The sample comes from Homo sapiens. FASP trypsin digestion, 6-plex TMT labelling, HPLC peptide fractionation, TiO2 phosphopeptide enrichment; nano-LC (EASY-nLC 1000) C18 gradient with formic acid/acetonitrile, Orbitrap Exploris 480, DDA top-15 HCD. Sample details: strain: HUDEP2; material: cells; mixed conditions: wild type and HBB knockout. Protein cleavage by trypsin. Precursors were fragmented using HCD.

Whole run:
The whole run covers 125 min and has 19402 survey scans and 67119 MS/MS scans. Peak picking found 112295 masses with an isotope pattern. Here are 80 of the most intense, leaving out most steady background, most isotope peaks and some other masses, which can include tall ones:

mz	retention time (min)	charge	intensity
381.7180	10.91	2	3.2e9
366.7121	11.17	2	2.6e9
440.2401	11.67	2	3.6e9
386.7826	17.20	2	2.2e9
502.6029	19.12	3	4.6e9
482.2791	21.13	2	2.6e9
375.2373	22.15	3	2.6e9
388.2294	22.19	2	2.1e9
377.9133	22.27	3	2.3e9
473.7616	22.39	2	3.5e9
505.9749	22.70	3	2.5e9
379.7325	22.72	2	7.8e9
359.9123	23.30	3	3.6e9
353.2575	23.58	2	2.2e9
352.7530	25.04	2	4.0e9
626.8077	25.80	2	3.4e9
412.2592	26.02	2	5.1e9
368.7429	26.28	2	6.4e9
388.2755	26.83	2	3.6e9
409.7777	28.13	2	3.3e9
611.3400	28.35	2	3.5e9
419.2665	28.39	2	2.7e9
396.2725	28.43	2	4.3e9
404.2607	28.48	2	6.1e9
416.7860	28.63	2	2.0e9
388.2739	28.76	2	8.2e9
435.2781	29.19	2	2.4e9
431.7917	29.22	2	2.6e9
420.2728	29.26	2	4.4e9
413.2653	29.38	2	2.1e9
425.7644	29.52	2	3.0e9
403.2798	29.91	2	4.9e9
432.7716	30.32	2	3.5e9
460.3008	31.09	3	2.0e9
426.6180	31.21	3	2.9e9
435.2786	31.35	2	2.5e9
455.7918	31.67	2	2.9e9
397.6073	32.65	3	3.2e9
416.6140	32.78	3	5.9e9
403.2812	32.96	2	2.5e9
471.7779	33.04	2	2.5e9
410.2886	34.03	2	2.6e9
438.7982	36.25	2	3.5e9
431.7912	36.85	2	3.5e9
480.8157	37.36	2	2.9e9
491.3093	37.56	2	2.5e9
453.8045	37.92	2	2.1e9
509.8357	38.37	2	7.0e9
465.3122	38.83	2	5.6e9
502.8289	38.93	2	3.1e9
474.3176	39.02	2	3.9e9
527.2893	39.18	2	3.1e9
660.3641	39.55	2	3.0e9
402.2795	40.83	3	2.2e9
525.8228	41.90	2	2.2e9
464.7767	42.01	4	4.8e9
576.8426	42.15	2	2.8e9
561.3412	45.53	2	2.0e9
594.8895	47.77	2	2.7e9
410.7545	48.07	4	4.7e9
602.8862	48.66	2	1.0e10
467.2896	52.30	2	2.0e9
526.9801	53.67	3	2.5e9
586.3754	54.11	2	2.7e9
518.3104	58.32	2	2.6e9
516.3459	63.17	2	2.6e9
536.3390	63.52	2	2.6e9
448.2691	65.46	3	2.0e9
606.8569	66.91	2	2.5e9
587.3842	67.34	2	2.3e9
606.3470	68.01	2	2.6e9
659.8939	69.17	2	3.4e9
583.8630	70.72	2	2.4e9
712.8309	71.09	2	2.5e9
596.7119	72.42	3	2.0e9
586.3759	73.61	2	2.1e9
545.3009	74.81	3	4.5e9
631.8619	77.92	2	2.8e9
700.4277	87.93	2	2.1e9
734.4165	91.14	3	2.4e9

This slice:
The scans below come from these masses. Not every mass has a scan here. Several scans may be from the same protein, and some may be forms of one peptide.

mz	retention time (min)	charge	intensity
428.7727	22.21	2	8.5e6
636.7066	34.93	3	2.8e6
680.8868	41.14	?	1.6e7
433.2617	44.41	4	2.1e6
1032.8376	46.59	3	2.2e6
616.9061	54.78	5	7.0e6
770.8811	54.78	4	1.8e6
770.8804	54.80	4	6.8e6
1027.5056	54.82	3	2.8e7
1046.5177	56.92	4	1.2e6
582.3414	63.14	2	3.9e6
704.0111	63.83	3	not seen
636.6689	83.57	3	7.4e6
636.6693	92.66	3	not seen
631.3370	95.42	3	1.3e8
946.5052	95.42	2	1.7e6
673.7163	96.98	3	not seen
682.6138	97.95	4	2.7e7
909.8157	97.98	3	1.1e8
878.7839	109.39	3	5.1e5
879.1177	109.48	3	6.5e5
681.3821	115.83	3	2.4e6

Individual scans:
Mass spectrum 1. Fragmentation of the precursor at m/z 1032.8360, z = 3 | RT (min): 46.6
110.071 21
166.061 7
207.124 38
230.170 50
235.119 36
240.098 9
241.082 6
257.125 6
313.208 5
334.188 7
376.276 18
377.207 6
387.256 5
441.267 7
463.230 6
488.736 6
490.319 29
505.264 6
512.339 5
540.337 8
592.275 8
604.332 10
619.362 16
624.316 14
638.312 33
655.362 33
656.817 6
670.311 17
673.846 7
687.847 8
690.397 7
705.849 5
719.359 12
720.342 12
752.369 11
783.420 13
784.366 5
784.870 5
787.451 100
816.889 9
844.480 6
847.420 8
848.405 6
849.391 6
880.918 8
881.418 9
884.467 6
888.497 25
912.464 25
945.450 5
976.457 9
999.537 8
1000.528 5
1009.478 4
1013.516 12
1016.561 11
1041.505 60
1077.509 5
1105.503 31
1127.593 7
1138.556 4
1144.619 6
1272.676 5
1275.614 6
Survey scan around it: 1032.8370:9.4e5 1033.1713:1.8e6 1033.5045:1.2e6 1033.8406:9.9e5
Ions assigned:
ion	m/z
y1	376.276
y2	490.319
y3	619.362
y4	690.397
y5	787.451
y6	888.497
y7	1016.561
y8	1144.619
y9	1272.676
b1	377.207
b2	505.264
b3	604.332
b4	719.359
b5	847.420
b6	976.457
b7	1105.503
b9^2	670.311
b11^2	784.366
y7-NH3	999.537
y8-NH3	1127.593
b2-CH4SO	441.267
b3-CH4SO	540.337
b4-CH4SO	655.362
b5-CH4SO	783.420
b6-CH4SO	912.464
b7-CH4SO	1041.505
b8-CH4SO	1138.556
b9-CH4SO	1275.614
a7	1077.509
int PH-CO	207.124
int PH	235.119
int QQ	257.125
int PHV	334.188
int EPHV	463.230
int PHVEE	592.275
immonium H	110.071
cleaved tag	230.170
b11^2 13C	784.870
Best hit: [TMT6plex]-M[Oxidation]QVDQEEPHVEEQQQQTPAENK[TMT6plex] (confidence 0.99)
Source protein: Heat shock 70 kDa protein 4 (HSPA4, P34932)

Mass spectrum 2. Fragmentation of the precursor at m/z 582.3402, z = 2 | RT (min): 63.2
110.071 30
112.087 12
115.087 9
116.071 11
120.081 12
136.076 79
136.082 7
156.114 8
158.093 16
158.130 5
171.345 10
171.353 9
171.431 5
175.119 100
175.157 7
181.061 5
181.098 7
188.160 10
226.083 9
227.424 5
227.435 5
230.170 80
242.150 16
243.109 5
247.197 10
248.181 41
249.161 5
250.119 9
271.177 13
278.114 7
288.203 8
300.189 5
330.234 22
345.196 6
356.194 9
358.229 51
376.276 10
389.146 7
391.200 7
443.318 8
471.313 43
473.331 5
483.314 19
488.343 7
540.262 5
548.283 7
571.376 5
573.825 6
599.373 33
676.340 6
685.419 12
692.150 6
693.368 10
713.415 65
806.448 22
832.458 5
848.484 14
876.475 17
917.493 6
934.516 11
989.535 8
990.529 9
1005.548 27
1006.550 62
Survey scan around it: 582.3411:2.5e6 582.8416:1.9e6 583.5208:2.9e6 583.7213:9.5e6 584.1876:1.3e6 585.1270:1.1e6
Ions assigned:
ion	m/z
y1	175.119
y2	288.203
y5	693.368
y6	806.448
b1	358.229
b2	471.313
b3	599.373
b4	713.415
b5	876.475
y1-NH3	158.093
y2-NH3	271.177
y4-NH3	548.283
y5-NH3	676.340
a1	330.234
a2	443.318
a3	571.376
a4	685.419
a5	848.484
parent-NH3^2	573.825
int LQ	242.150
int QN	243.109
int NY-CO	250.119
int NY	278.114
int LQN	356.194
int NYL	391.200
immonium R-NH3	112.087
immonium Y	136.076
cleaved tag	230.170
Best hit: [TMT6plex]-QLQNYLR (confidence 0.98)
Source protein: Sorting nexin-29 (SNX29, Q8TEQ0)

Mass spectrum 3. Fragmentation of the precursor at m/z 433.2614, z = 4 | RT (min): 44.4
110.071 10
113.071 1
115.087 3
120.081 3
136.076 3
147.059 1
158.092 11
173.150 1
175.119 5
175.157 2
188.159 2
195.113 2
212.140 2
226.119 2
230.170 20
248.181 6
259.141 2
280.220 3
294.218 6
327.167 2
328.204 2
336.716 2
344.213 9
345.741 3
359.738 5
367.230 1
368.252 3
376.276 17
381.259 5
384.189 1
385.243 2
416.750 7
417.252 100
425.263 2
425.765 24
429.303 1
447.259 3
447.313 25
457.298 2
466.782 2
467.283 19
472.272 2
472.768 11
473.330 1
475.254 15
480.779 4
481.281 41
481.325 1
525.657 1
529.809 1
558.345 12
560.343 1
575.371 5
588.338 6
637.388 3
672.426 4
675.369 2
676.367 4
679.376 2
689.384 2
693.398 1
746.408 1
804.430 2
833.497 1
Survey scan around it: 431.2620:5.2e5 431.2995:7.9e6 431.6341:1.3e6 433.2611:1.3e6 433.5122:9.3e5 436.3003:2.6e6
Ions assigned:
ion	m/z
y1	376.276
y2	447.313
y3	575.371
y4	672.426
y4^2	336.716
y5^2	385.243
b1^2	294.218
b2^2	359.738
b3	833.497
b3^2	417.252
b4^2	481.281
b5^2	529.809
y2-H2O	429.303
y3-NH3	558.345
y4-NH3^2	328.204
b4-H2O^2	472.272
b4-NH3^2	472.768
int PP	195.113
int QP	226.119
cleaved tag	230.170
Best hit: [TMT6plex]-K[TMT6plex]MDQPPQAK[TMT6plex] (confidence 0.99)
Source protein: Heat shock 70 kDa protein 4 (HSPA4, P34932)

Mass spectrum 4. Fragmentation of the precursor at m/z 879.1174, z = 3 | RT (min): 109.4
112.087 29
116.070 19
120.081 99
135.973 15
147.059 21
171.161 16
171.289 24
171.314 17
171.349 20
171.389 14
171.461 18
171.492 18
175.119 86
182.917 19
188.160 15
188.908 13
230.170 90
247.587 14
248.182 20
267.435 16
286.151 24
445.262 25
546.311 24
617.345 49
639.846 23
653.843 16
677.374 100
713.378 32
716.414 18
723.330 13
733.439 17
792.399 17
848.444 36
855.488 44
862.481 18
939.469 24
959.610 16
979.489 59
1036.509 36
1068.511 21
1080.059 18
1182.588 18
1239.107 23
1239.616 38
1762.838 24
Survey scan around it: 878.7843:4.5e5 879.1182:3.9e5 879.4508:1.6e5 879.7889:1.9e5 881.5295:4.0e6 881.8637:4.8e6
Ions assigned:
ion	m/z
y1	175.119
y5	677.374
y6	792.399
y7	939.469
y8	1068.511
y13	1762.838
b2	445.262
b3	546.311
b4	617.345
b5	716.414
b9^2	653.843
b12^2	848.444
b14^2	979.489
b15^2	1036.509
y2-NH3	286.151
b6-NH3	855.488
immonium R-NH3	112.087
immonium F	120.081
cleaved tag	230.170
Best hit: [+229.1629]-TNTAVRPYC[+71.0371]FIEFDNFIQR selected as M+1 (confidence 0.90)
Source protein: Vesicle-trafficking protein SEC22a (SEC22A, Q96IW7)

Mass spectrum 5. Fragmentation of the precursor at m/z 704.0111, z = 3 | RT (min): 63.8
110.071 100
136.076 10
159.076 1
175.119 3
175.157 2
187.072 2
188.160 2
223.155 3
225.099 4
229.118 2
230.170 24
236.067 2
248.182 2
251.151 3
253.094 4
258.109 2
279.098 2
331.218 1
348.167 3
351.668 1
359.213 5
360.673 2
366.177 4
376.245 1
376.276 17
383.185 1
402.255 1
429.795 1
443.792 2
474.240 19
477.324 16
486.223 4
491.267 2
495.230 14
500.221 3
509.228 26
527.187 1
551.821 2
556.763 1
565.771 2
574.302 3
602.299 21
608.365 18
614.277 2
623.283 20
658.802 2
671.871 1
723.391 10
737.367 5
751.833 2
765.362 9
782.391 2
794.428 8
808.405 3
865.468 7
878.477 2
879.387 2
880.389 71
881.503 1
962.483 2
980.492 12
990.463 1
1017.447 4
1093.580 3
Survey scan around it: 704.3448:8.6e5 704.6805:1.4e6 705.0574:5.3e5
Ions assigned:
ion	m/z
y1	376.276
y2	477.324
y3	608.365
y4	723.391
y5	794.428
y6	865.468
y7	980.492
y8	1093.580
b1	359.213
b2	474.240
b3	602.299
b4	765.362
b5	880.389
b6	1017.447
b6^2	509.228
b7^2	565.771
b8^2	623.283
b9^2	658.802
b11^2	751.833
y7-H2O	962.483
b6-H2O^2	500.221
b7-H2O^2	556.763
b8-H2O^2	614.277
a1	331.218
a3	574.302
a4	737.367
int DA-CO	159.076
int DA	187.072
int HL-CO	223.155
int DH-CO	225.099
int LD	229.118
int HL	251.151
int DH	253.094
int DAA	258.109
int YD	279.098
int DHL	366.177
immonium H	110.071
immonium Y	136.076
cleaved tag	230.170
Best hit: [TMT6plex]-EDQYDHLDAADMTK[TMT6plex] (confidence 0.99)
Source protein: Heat shock 70 kDa protein 4 (HSPA4, P34932)

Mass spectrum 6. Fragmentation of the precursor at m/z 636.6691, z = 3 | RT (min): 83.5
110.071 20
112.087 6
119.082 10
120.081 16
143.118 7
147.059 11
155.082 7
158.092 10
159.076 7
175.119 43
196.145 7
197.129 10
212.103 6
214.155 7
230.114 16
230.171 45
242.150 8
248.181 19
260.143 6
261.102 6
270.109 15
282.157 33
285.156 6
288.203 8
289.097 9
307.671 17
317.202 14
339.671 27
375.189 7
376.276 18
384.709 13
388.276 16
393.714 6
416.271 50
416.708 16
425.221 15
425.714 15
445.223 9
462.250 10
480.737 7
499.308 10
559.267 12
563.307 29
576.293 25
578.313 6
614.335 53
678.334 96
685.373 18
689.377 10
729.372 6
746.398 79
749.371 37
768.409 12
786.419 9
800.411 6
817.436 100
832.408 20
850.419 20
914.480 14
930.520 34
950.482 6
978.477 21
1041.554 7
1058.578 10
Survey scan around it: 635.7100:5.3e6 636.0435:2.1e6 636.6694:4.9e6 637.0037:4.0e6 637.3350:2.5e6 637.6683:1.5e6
Ions assigned:
ion	m/z
y1	175.119
y2	288.203
y3	462.250
y4	576.293
y5	689.377
y6	746.398
y7	817.436
y8	930.520
y9	1058.578
b1	317.202
b2	416.271
b3	563.307
b4	678.334
b5	749.371
b6	850.419
b7	978.477
y1-NH3	158.092
y3-NH3	445.223
y4-NH3	559.267
y6-NH3	729.372
y7-NH3	800.411
y9-NH3	1041.554
b3-CH4SO	499.308
b4-CH4SO	614.335
b5-CH4SO	685.373
b6-CH4SO	786.419
b6-H2O	832.408
b7-CH4SO	914.480
a2	388.276
a7	950.482
int TQ-H2O	212.103
int QI-CO	214.155
int TQ	230.114
int QI	242.150
int NC[+71.0371]-CO	261.102
int GLN	285.156
int NC[+71.0371]	289.097
immonium R-NH3	112.087
cleaved tag	230.171
Best hit: [+229.1629]-SVM[+15.9949]DATQIAGLNC[+71.0371]LR (confidence 0.90)
Source protein: Heat shock 70 kDa protein 4 (HSPA4, P34932)

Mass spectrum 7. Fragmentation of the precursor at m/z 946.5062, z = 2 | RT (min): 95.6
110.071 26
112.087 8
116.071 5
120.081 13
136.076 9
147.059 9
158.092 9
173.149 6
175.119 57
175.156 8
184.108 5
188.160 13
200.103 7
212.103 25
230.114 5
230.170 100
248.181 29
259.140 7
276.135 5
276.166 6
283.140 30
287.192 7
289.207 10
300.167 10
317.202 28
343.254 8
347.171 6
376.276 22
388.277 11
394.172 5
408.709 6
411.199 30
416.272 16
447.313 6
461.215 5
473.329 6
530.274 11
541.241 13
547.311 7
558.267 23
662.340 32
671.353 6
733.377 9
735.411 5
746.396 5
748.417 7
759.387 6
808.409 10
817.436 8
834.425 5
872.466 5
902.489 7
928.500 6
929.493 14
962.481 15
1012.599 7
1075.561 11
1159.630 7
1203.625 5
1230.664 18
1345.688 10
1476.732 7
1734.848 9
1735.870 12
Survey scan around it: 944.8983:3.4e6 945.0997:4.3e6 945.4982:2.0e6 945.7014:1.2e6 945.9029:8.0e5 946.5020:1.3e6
Against scan 6, the neutral mass is about 15.99 Da lighter. Recurring here: that scan's b1, b2, y1, y6 and y7. Shifted by that mass: that scan's b3 to 547.311, b4 to 662.340, b5 to 733.377, b6 to 834.425, b7 to 962.481.
Ions assigned:
ion	m/z
y1	175.119
y6	746.396
y7	817.436
y10	1159.630
y11	1230.664
y12	1345.688
y13	1476.732
b1	317.202
b2	416.272
b3	547.311
b4	662.340
b5	733.377
b6	834.425
b7	962.481
b8	1075.561
b10	1203.625
y1-NH3	158.092
a1	289.207
a2	388.277
immonium R-NH3	112.087
cleaved tag	230.170
Best hit: [+229.1629]-SVMDATQIAGLNC[+71.0371]LR (confidence 0.90)
Source protein: Heat shock 70 kDa protein 4 (HSPA4, P34932)

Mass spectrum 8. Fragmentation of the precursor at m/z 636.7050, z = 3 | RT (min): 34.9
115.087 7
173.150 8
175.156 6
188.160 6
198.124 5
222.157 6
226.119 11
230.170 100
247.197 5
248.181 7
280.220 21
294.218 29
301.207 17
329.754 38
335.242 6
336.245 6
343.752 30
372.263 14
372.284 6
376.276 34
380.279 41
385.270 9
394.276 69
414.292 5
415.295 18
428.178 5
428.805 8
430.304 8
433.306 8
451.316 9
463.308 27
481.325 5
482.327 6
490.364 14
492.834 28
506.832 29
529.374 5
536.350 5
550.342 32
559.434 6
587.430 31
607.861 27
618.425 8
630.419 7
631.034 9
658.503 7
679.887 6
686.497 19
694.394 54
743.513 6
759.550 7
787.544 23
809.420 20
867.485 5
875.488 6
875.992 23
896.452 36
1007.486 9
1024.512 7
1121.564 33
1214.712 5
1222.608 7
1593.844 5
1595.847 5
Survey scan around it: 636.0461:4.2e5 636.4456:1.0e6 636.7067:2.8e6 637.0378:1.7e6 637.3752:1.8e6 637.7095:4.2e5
Ions assigned:
ion	m/z
y1	376.276
y2	463.308
y3	550.342
y5	694.394
y6	809.420
y7	896.452
y8	1024.512
y9	1121.564
y10	1222.608
b1	587.430
b1^2	294.218
b2	686.497
b2^2	343.752
b3	787.544
b3^2	394.276
b5^2	506.832
b7	1214.712
b7^2	607.861
b9^2	679.887
y8-NH3	1007.486
b2-NH3^2	335.242
b3-H2O^2	385.270
a1	559.434
a2	658.503
a3	759.550
parent-NH3^3	631.034
int PQ-CO	198.124
int PQ	226.119
int PQSD	428.178
cleaved tag	230.170
Best hit: [TMT6plex]-K[TMT6plex]VTPQSDGSSSK[TMT6plex] (confidence 0.99)
Source protein: Heat shock 70 kDa protein 4 (HSPA4, P34932)

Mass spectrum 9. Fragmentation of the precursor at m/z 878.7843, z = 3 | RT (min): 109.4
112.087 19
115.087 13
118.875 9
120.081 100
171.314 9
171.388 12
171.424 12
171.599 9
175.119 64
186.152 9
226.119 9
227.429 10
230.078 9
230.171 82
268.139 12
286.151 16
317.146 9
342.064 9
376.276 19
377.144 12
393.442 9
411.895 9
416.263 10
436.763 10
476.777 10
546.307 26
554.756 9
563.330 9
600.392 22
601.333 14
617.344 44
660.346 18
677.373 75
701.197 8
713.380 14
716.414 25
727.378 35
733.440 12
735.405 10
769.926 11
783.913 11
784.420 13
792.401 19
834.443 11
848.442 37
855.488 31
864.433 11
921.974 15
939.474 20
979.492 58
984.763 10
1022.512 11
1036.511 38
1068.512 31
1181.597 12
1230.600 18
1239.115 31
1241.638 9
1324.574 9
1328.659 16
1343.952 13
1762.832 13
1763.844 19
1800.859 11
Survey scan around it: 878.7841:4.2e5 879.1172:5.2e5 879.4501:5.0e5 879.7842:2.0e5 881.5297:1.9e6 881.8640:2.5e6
Ions assigned:
ion	m/z
y1	175.119
y3	416.263
y4	563.330
y5	677.373
y6	792.401
y7	939.474
y8	1068.512
y9	1181.597
y10	1328.659
y13	1762.832
b3	546.307
b4	617.344
b5	716.414
b6^2	436.763
b10^2	727.378
b11^2	783.913
b12^2	848.442
b13^2	921.974
b14^2	979.492
b15^2	1036.511
y2-NH3	286.151
y5-NH3	660.346
b6-NH3	855.488
b7-NH3^2	476.777
int DN	230.078
int FDN	377.144
immonium R-NH3	112.087
immonium F	120.081
cleaved tag	230.171
b11^2 13C	784.420
y13 13C	1763.844
Best hit: [+229.1629]-TNTAVRPYC[+71.0371]FIEFDNFIQR (confidence 0.90)
Source protein: Vesicle-trafficking protein SEC22a (SEC22A, Q96IW7)

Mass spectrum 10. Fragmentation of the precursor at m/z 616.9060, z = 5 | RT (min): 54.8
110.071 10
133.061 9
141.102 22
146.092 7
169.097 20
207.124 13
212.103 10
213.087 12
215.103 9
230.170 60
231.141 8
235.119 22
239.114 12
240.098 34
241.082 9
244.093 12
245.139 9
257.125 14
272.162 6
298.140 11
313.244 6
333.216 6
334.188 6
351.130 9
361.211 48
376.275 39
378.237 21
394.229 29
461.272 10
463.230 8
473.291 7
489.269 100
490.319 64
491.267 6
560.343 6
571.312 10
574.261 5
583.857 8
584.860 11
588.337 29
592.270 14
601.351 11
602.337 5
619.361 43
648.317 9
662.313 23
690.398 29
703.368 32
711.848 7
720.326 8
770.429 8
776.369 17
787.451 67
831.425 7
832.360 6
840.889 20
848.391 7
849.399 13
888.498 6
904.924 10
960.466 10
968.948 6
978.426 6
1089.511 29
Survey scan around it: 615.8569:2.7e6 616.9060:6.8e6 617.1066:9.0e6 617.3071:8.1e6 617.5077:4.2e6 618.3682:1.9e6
Relative to scan 1, this peptide measures about 15.99 Da lighter. Shared peaks include that scan's y1, y2, y3, y4, y5 and y6. Shifted by that mass: scan 1's b1 to 361.211, b2 to 489.269, b3 to 588.337, b4 to 703.368, b5 to 831.425.
Ions assigned:
ion	m/z
y1	376.275
y2	490.319
y3	619.361
y4	690.398
y5	787.451
y5^2	394.229
y6	888.498
b1	361.211
b2	489.269
b3	588.337
b4	703.368
b5	831.425
b6	960.466
b7	1089.511
b9^2	662.313
b10^2	711.848
b11^2	776.369
b12^2	840.889
b13^2	904.924
b14^2	968.948
y2-NH3	473.291
y3-H2O	601.351
y3-NH3	602.337
y5-NH3	770.429
b3-NH3	571.312
a1	333.216
a2	461.272
a3	560.343
int PA-CO	141.102
int PA	169.097
int PH-CO	207.124
int VD	215.103
int PH	235.119
int DQ	244.093
int QQ	257.125
int PAE	298.140
int PHV	334.188
int EPHV	463.230
int PHVEE	592.270
int PHVEEQ	720.326
immonium H	110.071
cleaved tag	230.170
Best hit: [TMT6plex]-MQVDQEEPHVEEQQQQTPAENK[TMT6plex] (confidence 0.99)
Source protein: Heat shock 70 kDa protein 4 (HSPA4, P34932)

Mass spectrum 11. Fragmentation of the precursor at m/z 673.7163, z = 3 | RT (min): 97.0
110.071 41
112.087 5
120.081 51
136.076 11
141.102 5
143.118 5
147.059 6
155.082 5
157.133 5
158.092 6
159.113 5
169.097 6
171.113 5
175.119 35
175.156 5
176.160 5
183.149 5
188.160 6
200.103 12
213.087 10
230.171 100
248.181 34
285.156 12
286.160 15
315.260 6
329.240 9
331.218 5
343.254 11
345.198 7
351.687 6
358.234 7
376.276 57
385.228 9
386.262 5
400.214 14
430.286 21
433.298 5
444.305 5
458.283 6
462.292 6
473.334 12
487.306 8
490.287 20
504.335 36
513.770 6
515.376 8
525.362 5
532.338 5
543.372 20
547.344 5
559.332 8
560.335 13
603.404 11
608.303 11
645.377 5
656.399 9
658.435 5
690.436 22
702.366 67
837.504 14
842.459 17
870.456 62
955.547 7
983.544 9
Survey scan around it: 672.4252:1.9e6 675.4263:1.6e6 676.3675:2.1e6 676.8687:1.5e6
Ions assigned:
ion	m/z
y1	376.276
y2	504.335
y3	603.404
y4	690.436
y5	837.504
b2	490.287
b4	702.366
b6	870.456
b7	983.544
y2-NH3	487.306
a2	462.292
a6	842.459
a7	955.547
immonium F	120.081
immonium Y	136.076
cleaved tag	230.171
Best hit: [TMT6plex]-PYPDPAIAQFSVQK[TMT6plex] (confidence 0.99)
Source protein: Heat shock 70 kDa protein 4 (HSPA4, P34932)

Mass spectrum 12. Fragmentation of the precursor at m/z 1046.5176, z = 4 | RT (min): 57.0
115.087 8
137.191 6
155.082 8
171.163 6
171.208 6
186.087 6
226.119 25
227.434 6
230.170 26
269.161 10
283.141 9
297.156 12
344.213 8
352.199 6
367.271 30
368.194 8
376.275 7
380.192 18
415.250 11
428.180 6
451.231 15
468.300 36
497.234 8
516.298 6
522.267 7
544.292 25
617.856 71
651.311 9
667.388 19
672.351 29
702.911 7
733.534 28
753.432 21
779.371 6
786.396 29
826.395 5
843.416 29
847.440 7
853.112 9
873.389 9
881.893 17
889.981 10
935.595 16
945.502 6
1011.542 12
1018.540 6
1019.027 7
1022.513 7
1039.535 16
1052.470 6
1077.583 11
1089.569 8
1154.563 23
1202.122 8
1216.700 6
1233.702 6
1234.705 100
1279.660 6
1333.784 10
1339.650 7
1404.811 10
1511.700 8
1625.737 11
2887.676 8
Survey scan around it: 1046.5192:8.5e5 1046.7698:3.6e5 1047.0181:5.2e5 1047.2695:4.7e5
Ions assigned:
ion	m/z
y1	376.275
y2	733.534
y2^2	367.271
y4	935.595
y4^2	468.300
y7	1234.705
y7^2	617.856
y8	1333.784
y8^2	667.388
y9	1404.811
y9^2	702.911
y10^2	753.432
y13^2	889.981
y15^2	1018.540
y17^2	1089.569
y19^2	1202.122
y21^3	853.112
b1	344.213
b2	415.250
b3	544.292
b4	672.351
b5	786.396
b6	843.416
b8	1039.535
b9	1154.563
b11	1339.650
b13	1511.700
b14	1625.737
y7-H2O	1216.700
y14-NH3^2	945.502
b6-NH3	826.395
b8-NH3	1022.513
a3	516.298
a8	1011.542
int GP	155.082
int GQ	186.087
int PQ	226.119
int GPQ	283.141
int PQA	297.156
int NGPV	368.194
int PGPQ	380.192
int PGPQA	451.231
int PVDGQ	497.234
int PGPQAA	522.267
cleaved tag	230.170
Best hit: [TMT6plex]-NAEQNGPVDGQGDNPGPQAAEQGTDTAVPSDSDK[TMT6plex]K[TMT6plex] selected as M+1 (confidence 0.95)
Source protein: Heat shock 70 kDa protein 4 (HSPA4, P34932)

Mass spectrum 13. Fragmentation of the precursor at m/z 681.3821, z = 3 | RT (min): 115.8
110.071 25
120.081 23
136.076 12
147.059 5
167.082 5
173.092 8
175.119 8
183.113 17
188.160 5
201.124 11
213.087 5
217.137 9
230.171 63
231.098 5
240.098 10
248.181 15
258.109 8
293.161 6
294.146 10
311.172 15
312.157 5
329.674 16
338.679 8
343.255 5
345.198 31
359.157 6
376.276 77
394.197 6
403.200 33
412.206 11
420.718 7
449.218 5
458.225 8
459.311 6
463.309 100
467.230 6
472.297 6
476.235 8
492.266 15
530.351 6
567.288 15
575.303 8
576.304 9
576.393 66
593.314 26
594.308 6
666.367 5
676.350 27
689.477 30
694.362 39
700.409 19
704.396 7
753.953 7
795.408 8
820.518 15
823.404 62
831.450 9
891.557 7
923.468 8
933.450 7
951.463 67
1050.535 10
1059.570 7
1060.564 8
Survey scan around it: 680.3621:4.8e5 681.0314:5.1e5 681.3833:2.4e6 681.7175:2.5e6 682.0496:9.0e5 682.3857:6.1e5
Ions assigned:
ion	m/z
y1	376.276
y2	463.309
y3	576.393
y4	689.477
y5	820.518
y6	891.557
b1	345.198
b2	492.266
b3	593.314
b4	694.362
b5	823.404
b6	951.463
b7	1050.535
b3-H2O	575.303
b4-H2O	676.350
b6-H2O	933.450
a4	666.367
a5	795.408
a6	923.468
int TA	173.092
int VT-H2O	183.113
int VT	201.124
int TE-H2O	213.087
int TE	231.098
int EQ-H2O	240.098
int EQ	258.109
int TEQ	359.157
int VTAM	403.200
int TEQV	458.225
immonium F	120.081
cleaved tag	230.171
Best hit: [TMT6plex]-N[Deamidated]FTTEQVTAMLLSK[TMT6plex] (confidence 0.99)
Source protein: Heat shock 70 kDa protein 4 (HSPA4, P34932)

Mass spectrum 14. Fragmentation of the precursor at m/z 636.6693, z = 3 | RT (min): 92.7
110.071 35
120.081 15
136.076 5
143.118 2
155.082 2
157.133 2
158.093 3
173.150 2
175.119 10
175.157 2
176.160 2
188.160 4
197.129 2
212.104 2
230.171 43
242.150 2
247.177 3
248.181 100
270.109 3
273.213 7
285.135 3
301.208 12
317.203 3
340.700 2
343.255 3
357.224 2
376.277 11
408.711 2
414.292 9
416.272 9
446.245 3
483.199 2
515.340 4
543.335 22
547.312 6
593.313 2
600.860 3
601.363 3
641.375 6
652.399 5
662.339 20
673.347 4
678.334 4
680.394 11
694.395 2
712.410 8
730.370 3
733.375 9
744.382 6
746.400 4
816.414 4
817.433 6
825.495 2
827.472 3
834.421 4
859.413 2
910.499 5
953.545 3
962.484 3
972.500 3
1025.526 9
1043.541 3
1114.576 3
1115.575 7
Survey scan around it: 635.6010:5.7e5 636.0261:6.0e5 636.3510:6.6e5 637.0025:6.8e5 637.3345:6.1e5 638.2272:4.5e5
Same precursor as scan 6, but 9 min later. Recurring here: scan 6's b1, b2, b4, y1, y6 and y7.
Ions assigned:
ion	m/z
y1	175.119
y6	746.400
y7	817.433
y12^2	673.347
b1	317.203
b2	416.272
b4	678.334
y1-NH3	158.093
cleaved tag	230.171
Best hit: [+229.1629]-SVM[+15.9949]DATQIAGLNC[+71.0371]LR (confidence 0.90)
Source protein: Heat shock 70 kDa protein 4 (HSPA4, P34932)

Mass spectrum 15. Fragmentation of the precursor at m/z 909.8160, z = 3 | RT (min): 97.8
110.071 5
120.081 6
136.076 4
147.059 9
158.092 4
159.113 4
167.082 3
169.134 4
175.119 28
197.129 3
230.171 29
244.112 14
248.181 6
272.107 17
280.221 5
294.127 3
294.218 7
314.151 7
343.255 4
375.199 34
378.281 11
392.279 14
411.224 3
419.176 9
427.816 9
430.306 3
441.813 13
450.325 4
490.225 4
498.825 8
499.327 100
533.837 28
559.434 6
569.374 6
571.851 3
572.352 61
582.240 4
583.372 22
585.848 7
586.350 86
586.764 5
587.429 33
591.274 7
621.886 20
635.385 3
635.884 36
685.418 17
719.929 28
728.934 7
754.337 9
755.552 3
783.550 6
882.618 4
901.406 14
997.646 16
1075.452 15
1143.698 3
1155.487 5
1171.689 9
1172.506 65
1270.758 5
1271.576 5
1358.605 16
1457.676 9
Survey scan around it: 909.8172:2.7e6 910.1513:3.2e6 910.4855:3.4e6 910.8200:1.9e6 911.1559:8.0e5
Ions assigned:
ion	m/z
y1	175.119
y3	375.199
y4	490.225
y5	591.274
y6	754.337
y7	901.406
y8	1075.452
y9	1172.506
y10	1271.576
y11	1358.605
y12	1457.676
b1	587.429
b1^2	294.218
b3	783.550
b3^2	392.279
b4	882.618
b4^2	441.813
b5	997.646
b5^2	499.327
b6	1171.689
b6^2	586.350
b7	1270.758
b7^2	635.884
b8^2	685.418
b9^2	728.934
y1-NH3	158.092
y9-NH3	1155.487
b9-H2O^2	719.929
a1	559.434
a3	755.552
a6	1143.698
int PV-CO	169.134
int PV	197.129
int PC[+71.0371]-CO	244.112
int PC[+71.0371]	272.107
int PVVD	411.224
int PC[+71.0371]F	419.176
int PC[+71.0371]FY	582.240
immonium F	120.081
immonium Y	136.076
cleaved tag	230.171
Best hit: [+229.1629]-K[+229.1629]PVVDC[+71.0371]VVSVPC[+71.0371]FYTDAER (confidence 0.90)
Source protein: Heat shock 70 kDa protein 4 (HSPA4, P34932)

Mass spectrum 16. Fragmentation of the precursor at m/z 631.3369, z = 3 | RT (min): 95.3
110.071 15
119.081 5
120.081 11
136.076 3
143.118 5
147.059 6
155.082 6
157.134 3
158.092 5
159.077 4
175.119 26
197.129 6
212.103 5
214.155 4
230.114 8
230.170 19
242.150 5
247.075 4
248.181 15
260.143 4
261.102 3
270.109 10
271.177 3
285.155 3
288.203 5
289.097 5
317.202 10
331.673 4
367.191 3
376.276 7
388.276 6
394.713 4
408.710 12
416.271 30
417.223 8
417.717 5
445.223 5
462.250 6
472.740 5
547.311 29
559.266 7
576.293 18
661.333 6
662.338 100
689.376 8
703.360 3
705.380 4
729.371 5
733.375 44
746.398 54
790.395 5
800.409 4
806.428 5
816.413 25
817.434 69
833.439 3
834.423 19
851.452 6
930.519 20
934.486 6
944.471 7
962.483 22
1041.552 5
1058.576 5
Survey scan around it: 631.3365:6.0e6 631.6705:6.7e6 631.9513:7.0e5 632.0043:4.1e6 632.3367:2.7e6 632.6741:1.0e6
Same neutral mass as scan 7, at another charge and at about the same time. Shared peaks include that scan's b3, b4, b5, b6, b7, y1, y6 and y7.
Ions assigned:
ion	m/z
y1	175.119
y2	288.203
y3	462.250
y4	576.293
y5	689.376
y6	746.398
y7	817.434
y8	930.519
y9	1058.576
b1	317.202
b2	416.271
b3	547.311
b4	662.338
b5	733.375
b6	834.423
b7	962.483
y1-NH3	158.092
y2-NH3	271.177
y3-NH3	445.223
y4-NH3	559.266
y6-NH3	729.371
y7-NH3	800.409
y9-NH3	1041.552
b6-H2O	816.413
b7-H2O	944.471
a2	388.276
a5	705.380
a6	806.428
a7	934.486
int TQ-H2O	212.103
int QI-CO	214.155
int TQ	230.114
int QI	242.150
int MD	247.075
int NC[+71.0371]-CO	261.102
int GLN	285.155
int NC[+71.0371]	289.097
cleaved tag	230.170
Best hit: [+229.1629]-SVMDATQIAGLNC[+71.0371]LR (confidence 0.90)
Source protein: Heat shock 70 kDa protein 4 (HSPA4, P34932)

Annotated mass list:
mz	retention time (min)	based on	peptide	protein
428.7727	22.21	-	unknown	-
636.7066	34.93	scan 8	[TMT6plex]-K[TMT6plex]VTPQSDGSSSK[TMT6plex]	HSPA4
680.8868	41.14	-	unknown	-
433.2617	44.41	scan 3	[TMT6plex]-K[TMT6plex]MDQPPQAK[TMT6plex]	HSPA4
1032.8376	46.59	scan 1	[TMT6plex]-M[Oxidation]QVDQEEPHVEEQQQQTPAENK[TMT6plex]	HSPA4
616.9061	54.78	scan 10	[TMT6plex]-MQVDQEEPHVEEQQQQTPAENK[TMT6plex]	HSPA4
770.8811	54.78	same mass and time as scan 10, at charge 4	[TMT6plex]-MQVDQEEPHVEEQQQQTPAENK[TMT6plex]	HSPA4
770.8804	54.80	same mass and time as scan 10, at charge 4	[TMT6plex]-MQVDQEEPHVEEQQQQTPAENK[TMT6plex]	HSPA4
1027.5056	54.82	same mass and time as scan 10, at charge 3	[TMT6plex]-MQVDQEEPHVEEQQQQTPAENK[TMT6plex]	HSPA4
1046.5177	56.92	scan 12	[TMT6plex]-NAEQNGPVDGQGDNPGPQAAEQGTDTAVPSDSDK[TMT6plex]K[TMT6plex] selected as M+1	HSPA4
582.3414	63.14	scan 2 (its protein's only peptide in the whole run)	[TMT6plex]-QLQNYLR	SNX29 (rests on one peptide)
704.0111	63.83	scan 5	[TMT6plex]-EDQYDHLDAADMTK[TMT6plex]	HSPA4
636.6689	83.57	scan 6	[+229.1629]-SVM[+15.9949]DATQIAGLNC[+71.0371]LR	HSPA4
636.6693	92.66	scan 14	[+229.1629]-SVM[+15.9949]DATQIAGLNC[+71.0371]LR	HSPA4
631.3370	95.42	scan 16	[+229.1629]-SVMDATQIAGLNC[+71.0371]LR	HSPA4
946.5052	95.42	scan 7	[+229.1629]-SVMDATQIAGLNC[+71.0371]LR	HSPA4
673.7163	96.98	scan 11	[TMT6plex]-PYPDPAIAQFSVQK[TMT6plex]	HSPA4
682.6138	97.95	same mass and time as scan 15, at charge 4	[+229.1629]-K[+229.1629]PVVDC[+71.0371]VVSVPC[+71.0371]FYTDAER	HSPA4
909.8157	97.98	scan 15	[+229.1629]-K[+229.1629]PVVDC[+71.0371]VVSVPC[+71.0371]FYTDAER	HSPA4
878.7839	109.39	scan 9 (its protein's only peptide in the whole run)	[+229.1629]-TNTAVRPYC[+71.0371]FIEFDNFIQR	SEC22A (rests on one peptide)
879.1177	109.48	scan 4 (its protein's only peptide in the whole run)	[+229.1629]-TNTAVRPYC[+71.0371]FIEFDNFIQR selected as M+1	SEC22A (rests on one peptide)
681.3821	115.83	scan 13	[TMT6plex]-N[Deamidated]FTTEQVTAMLLSK[TMT6plex]	HSPA4

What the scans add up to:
- Scans 1, 3, 5, 6, 7, 8, 10, 11, 12, 13, 14, 15 and 16: 9 peptides of Heat shock 70 kDa protein 4 (HSPA4, P34932). These scans cover residues 111-124, 135-153, 155-169, 453-477, 522-543, 560-568, 720-733 and 799-833 of its 840 residues.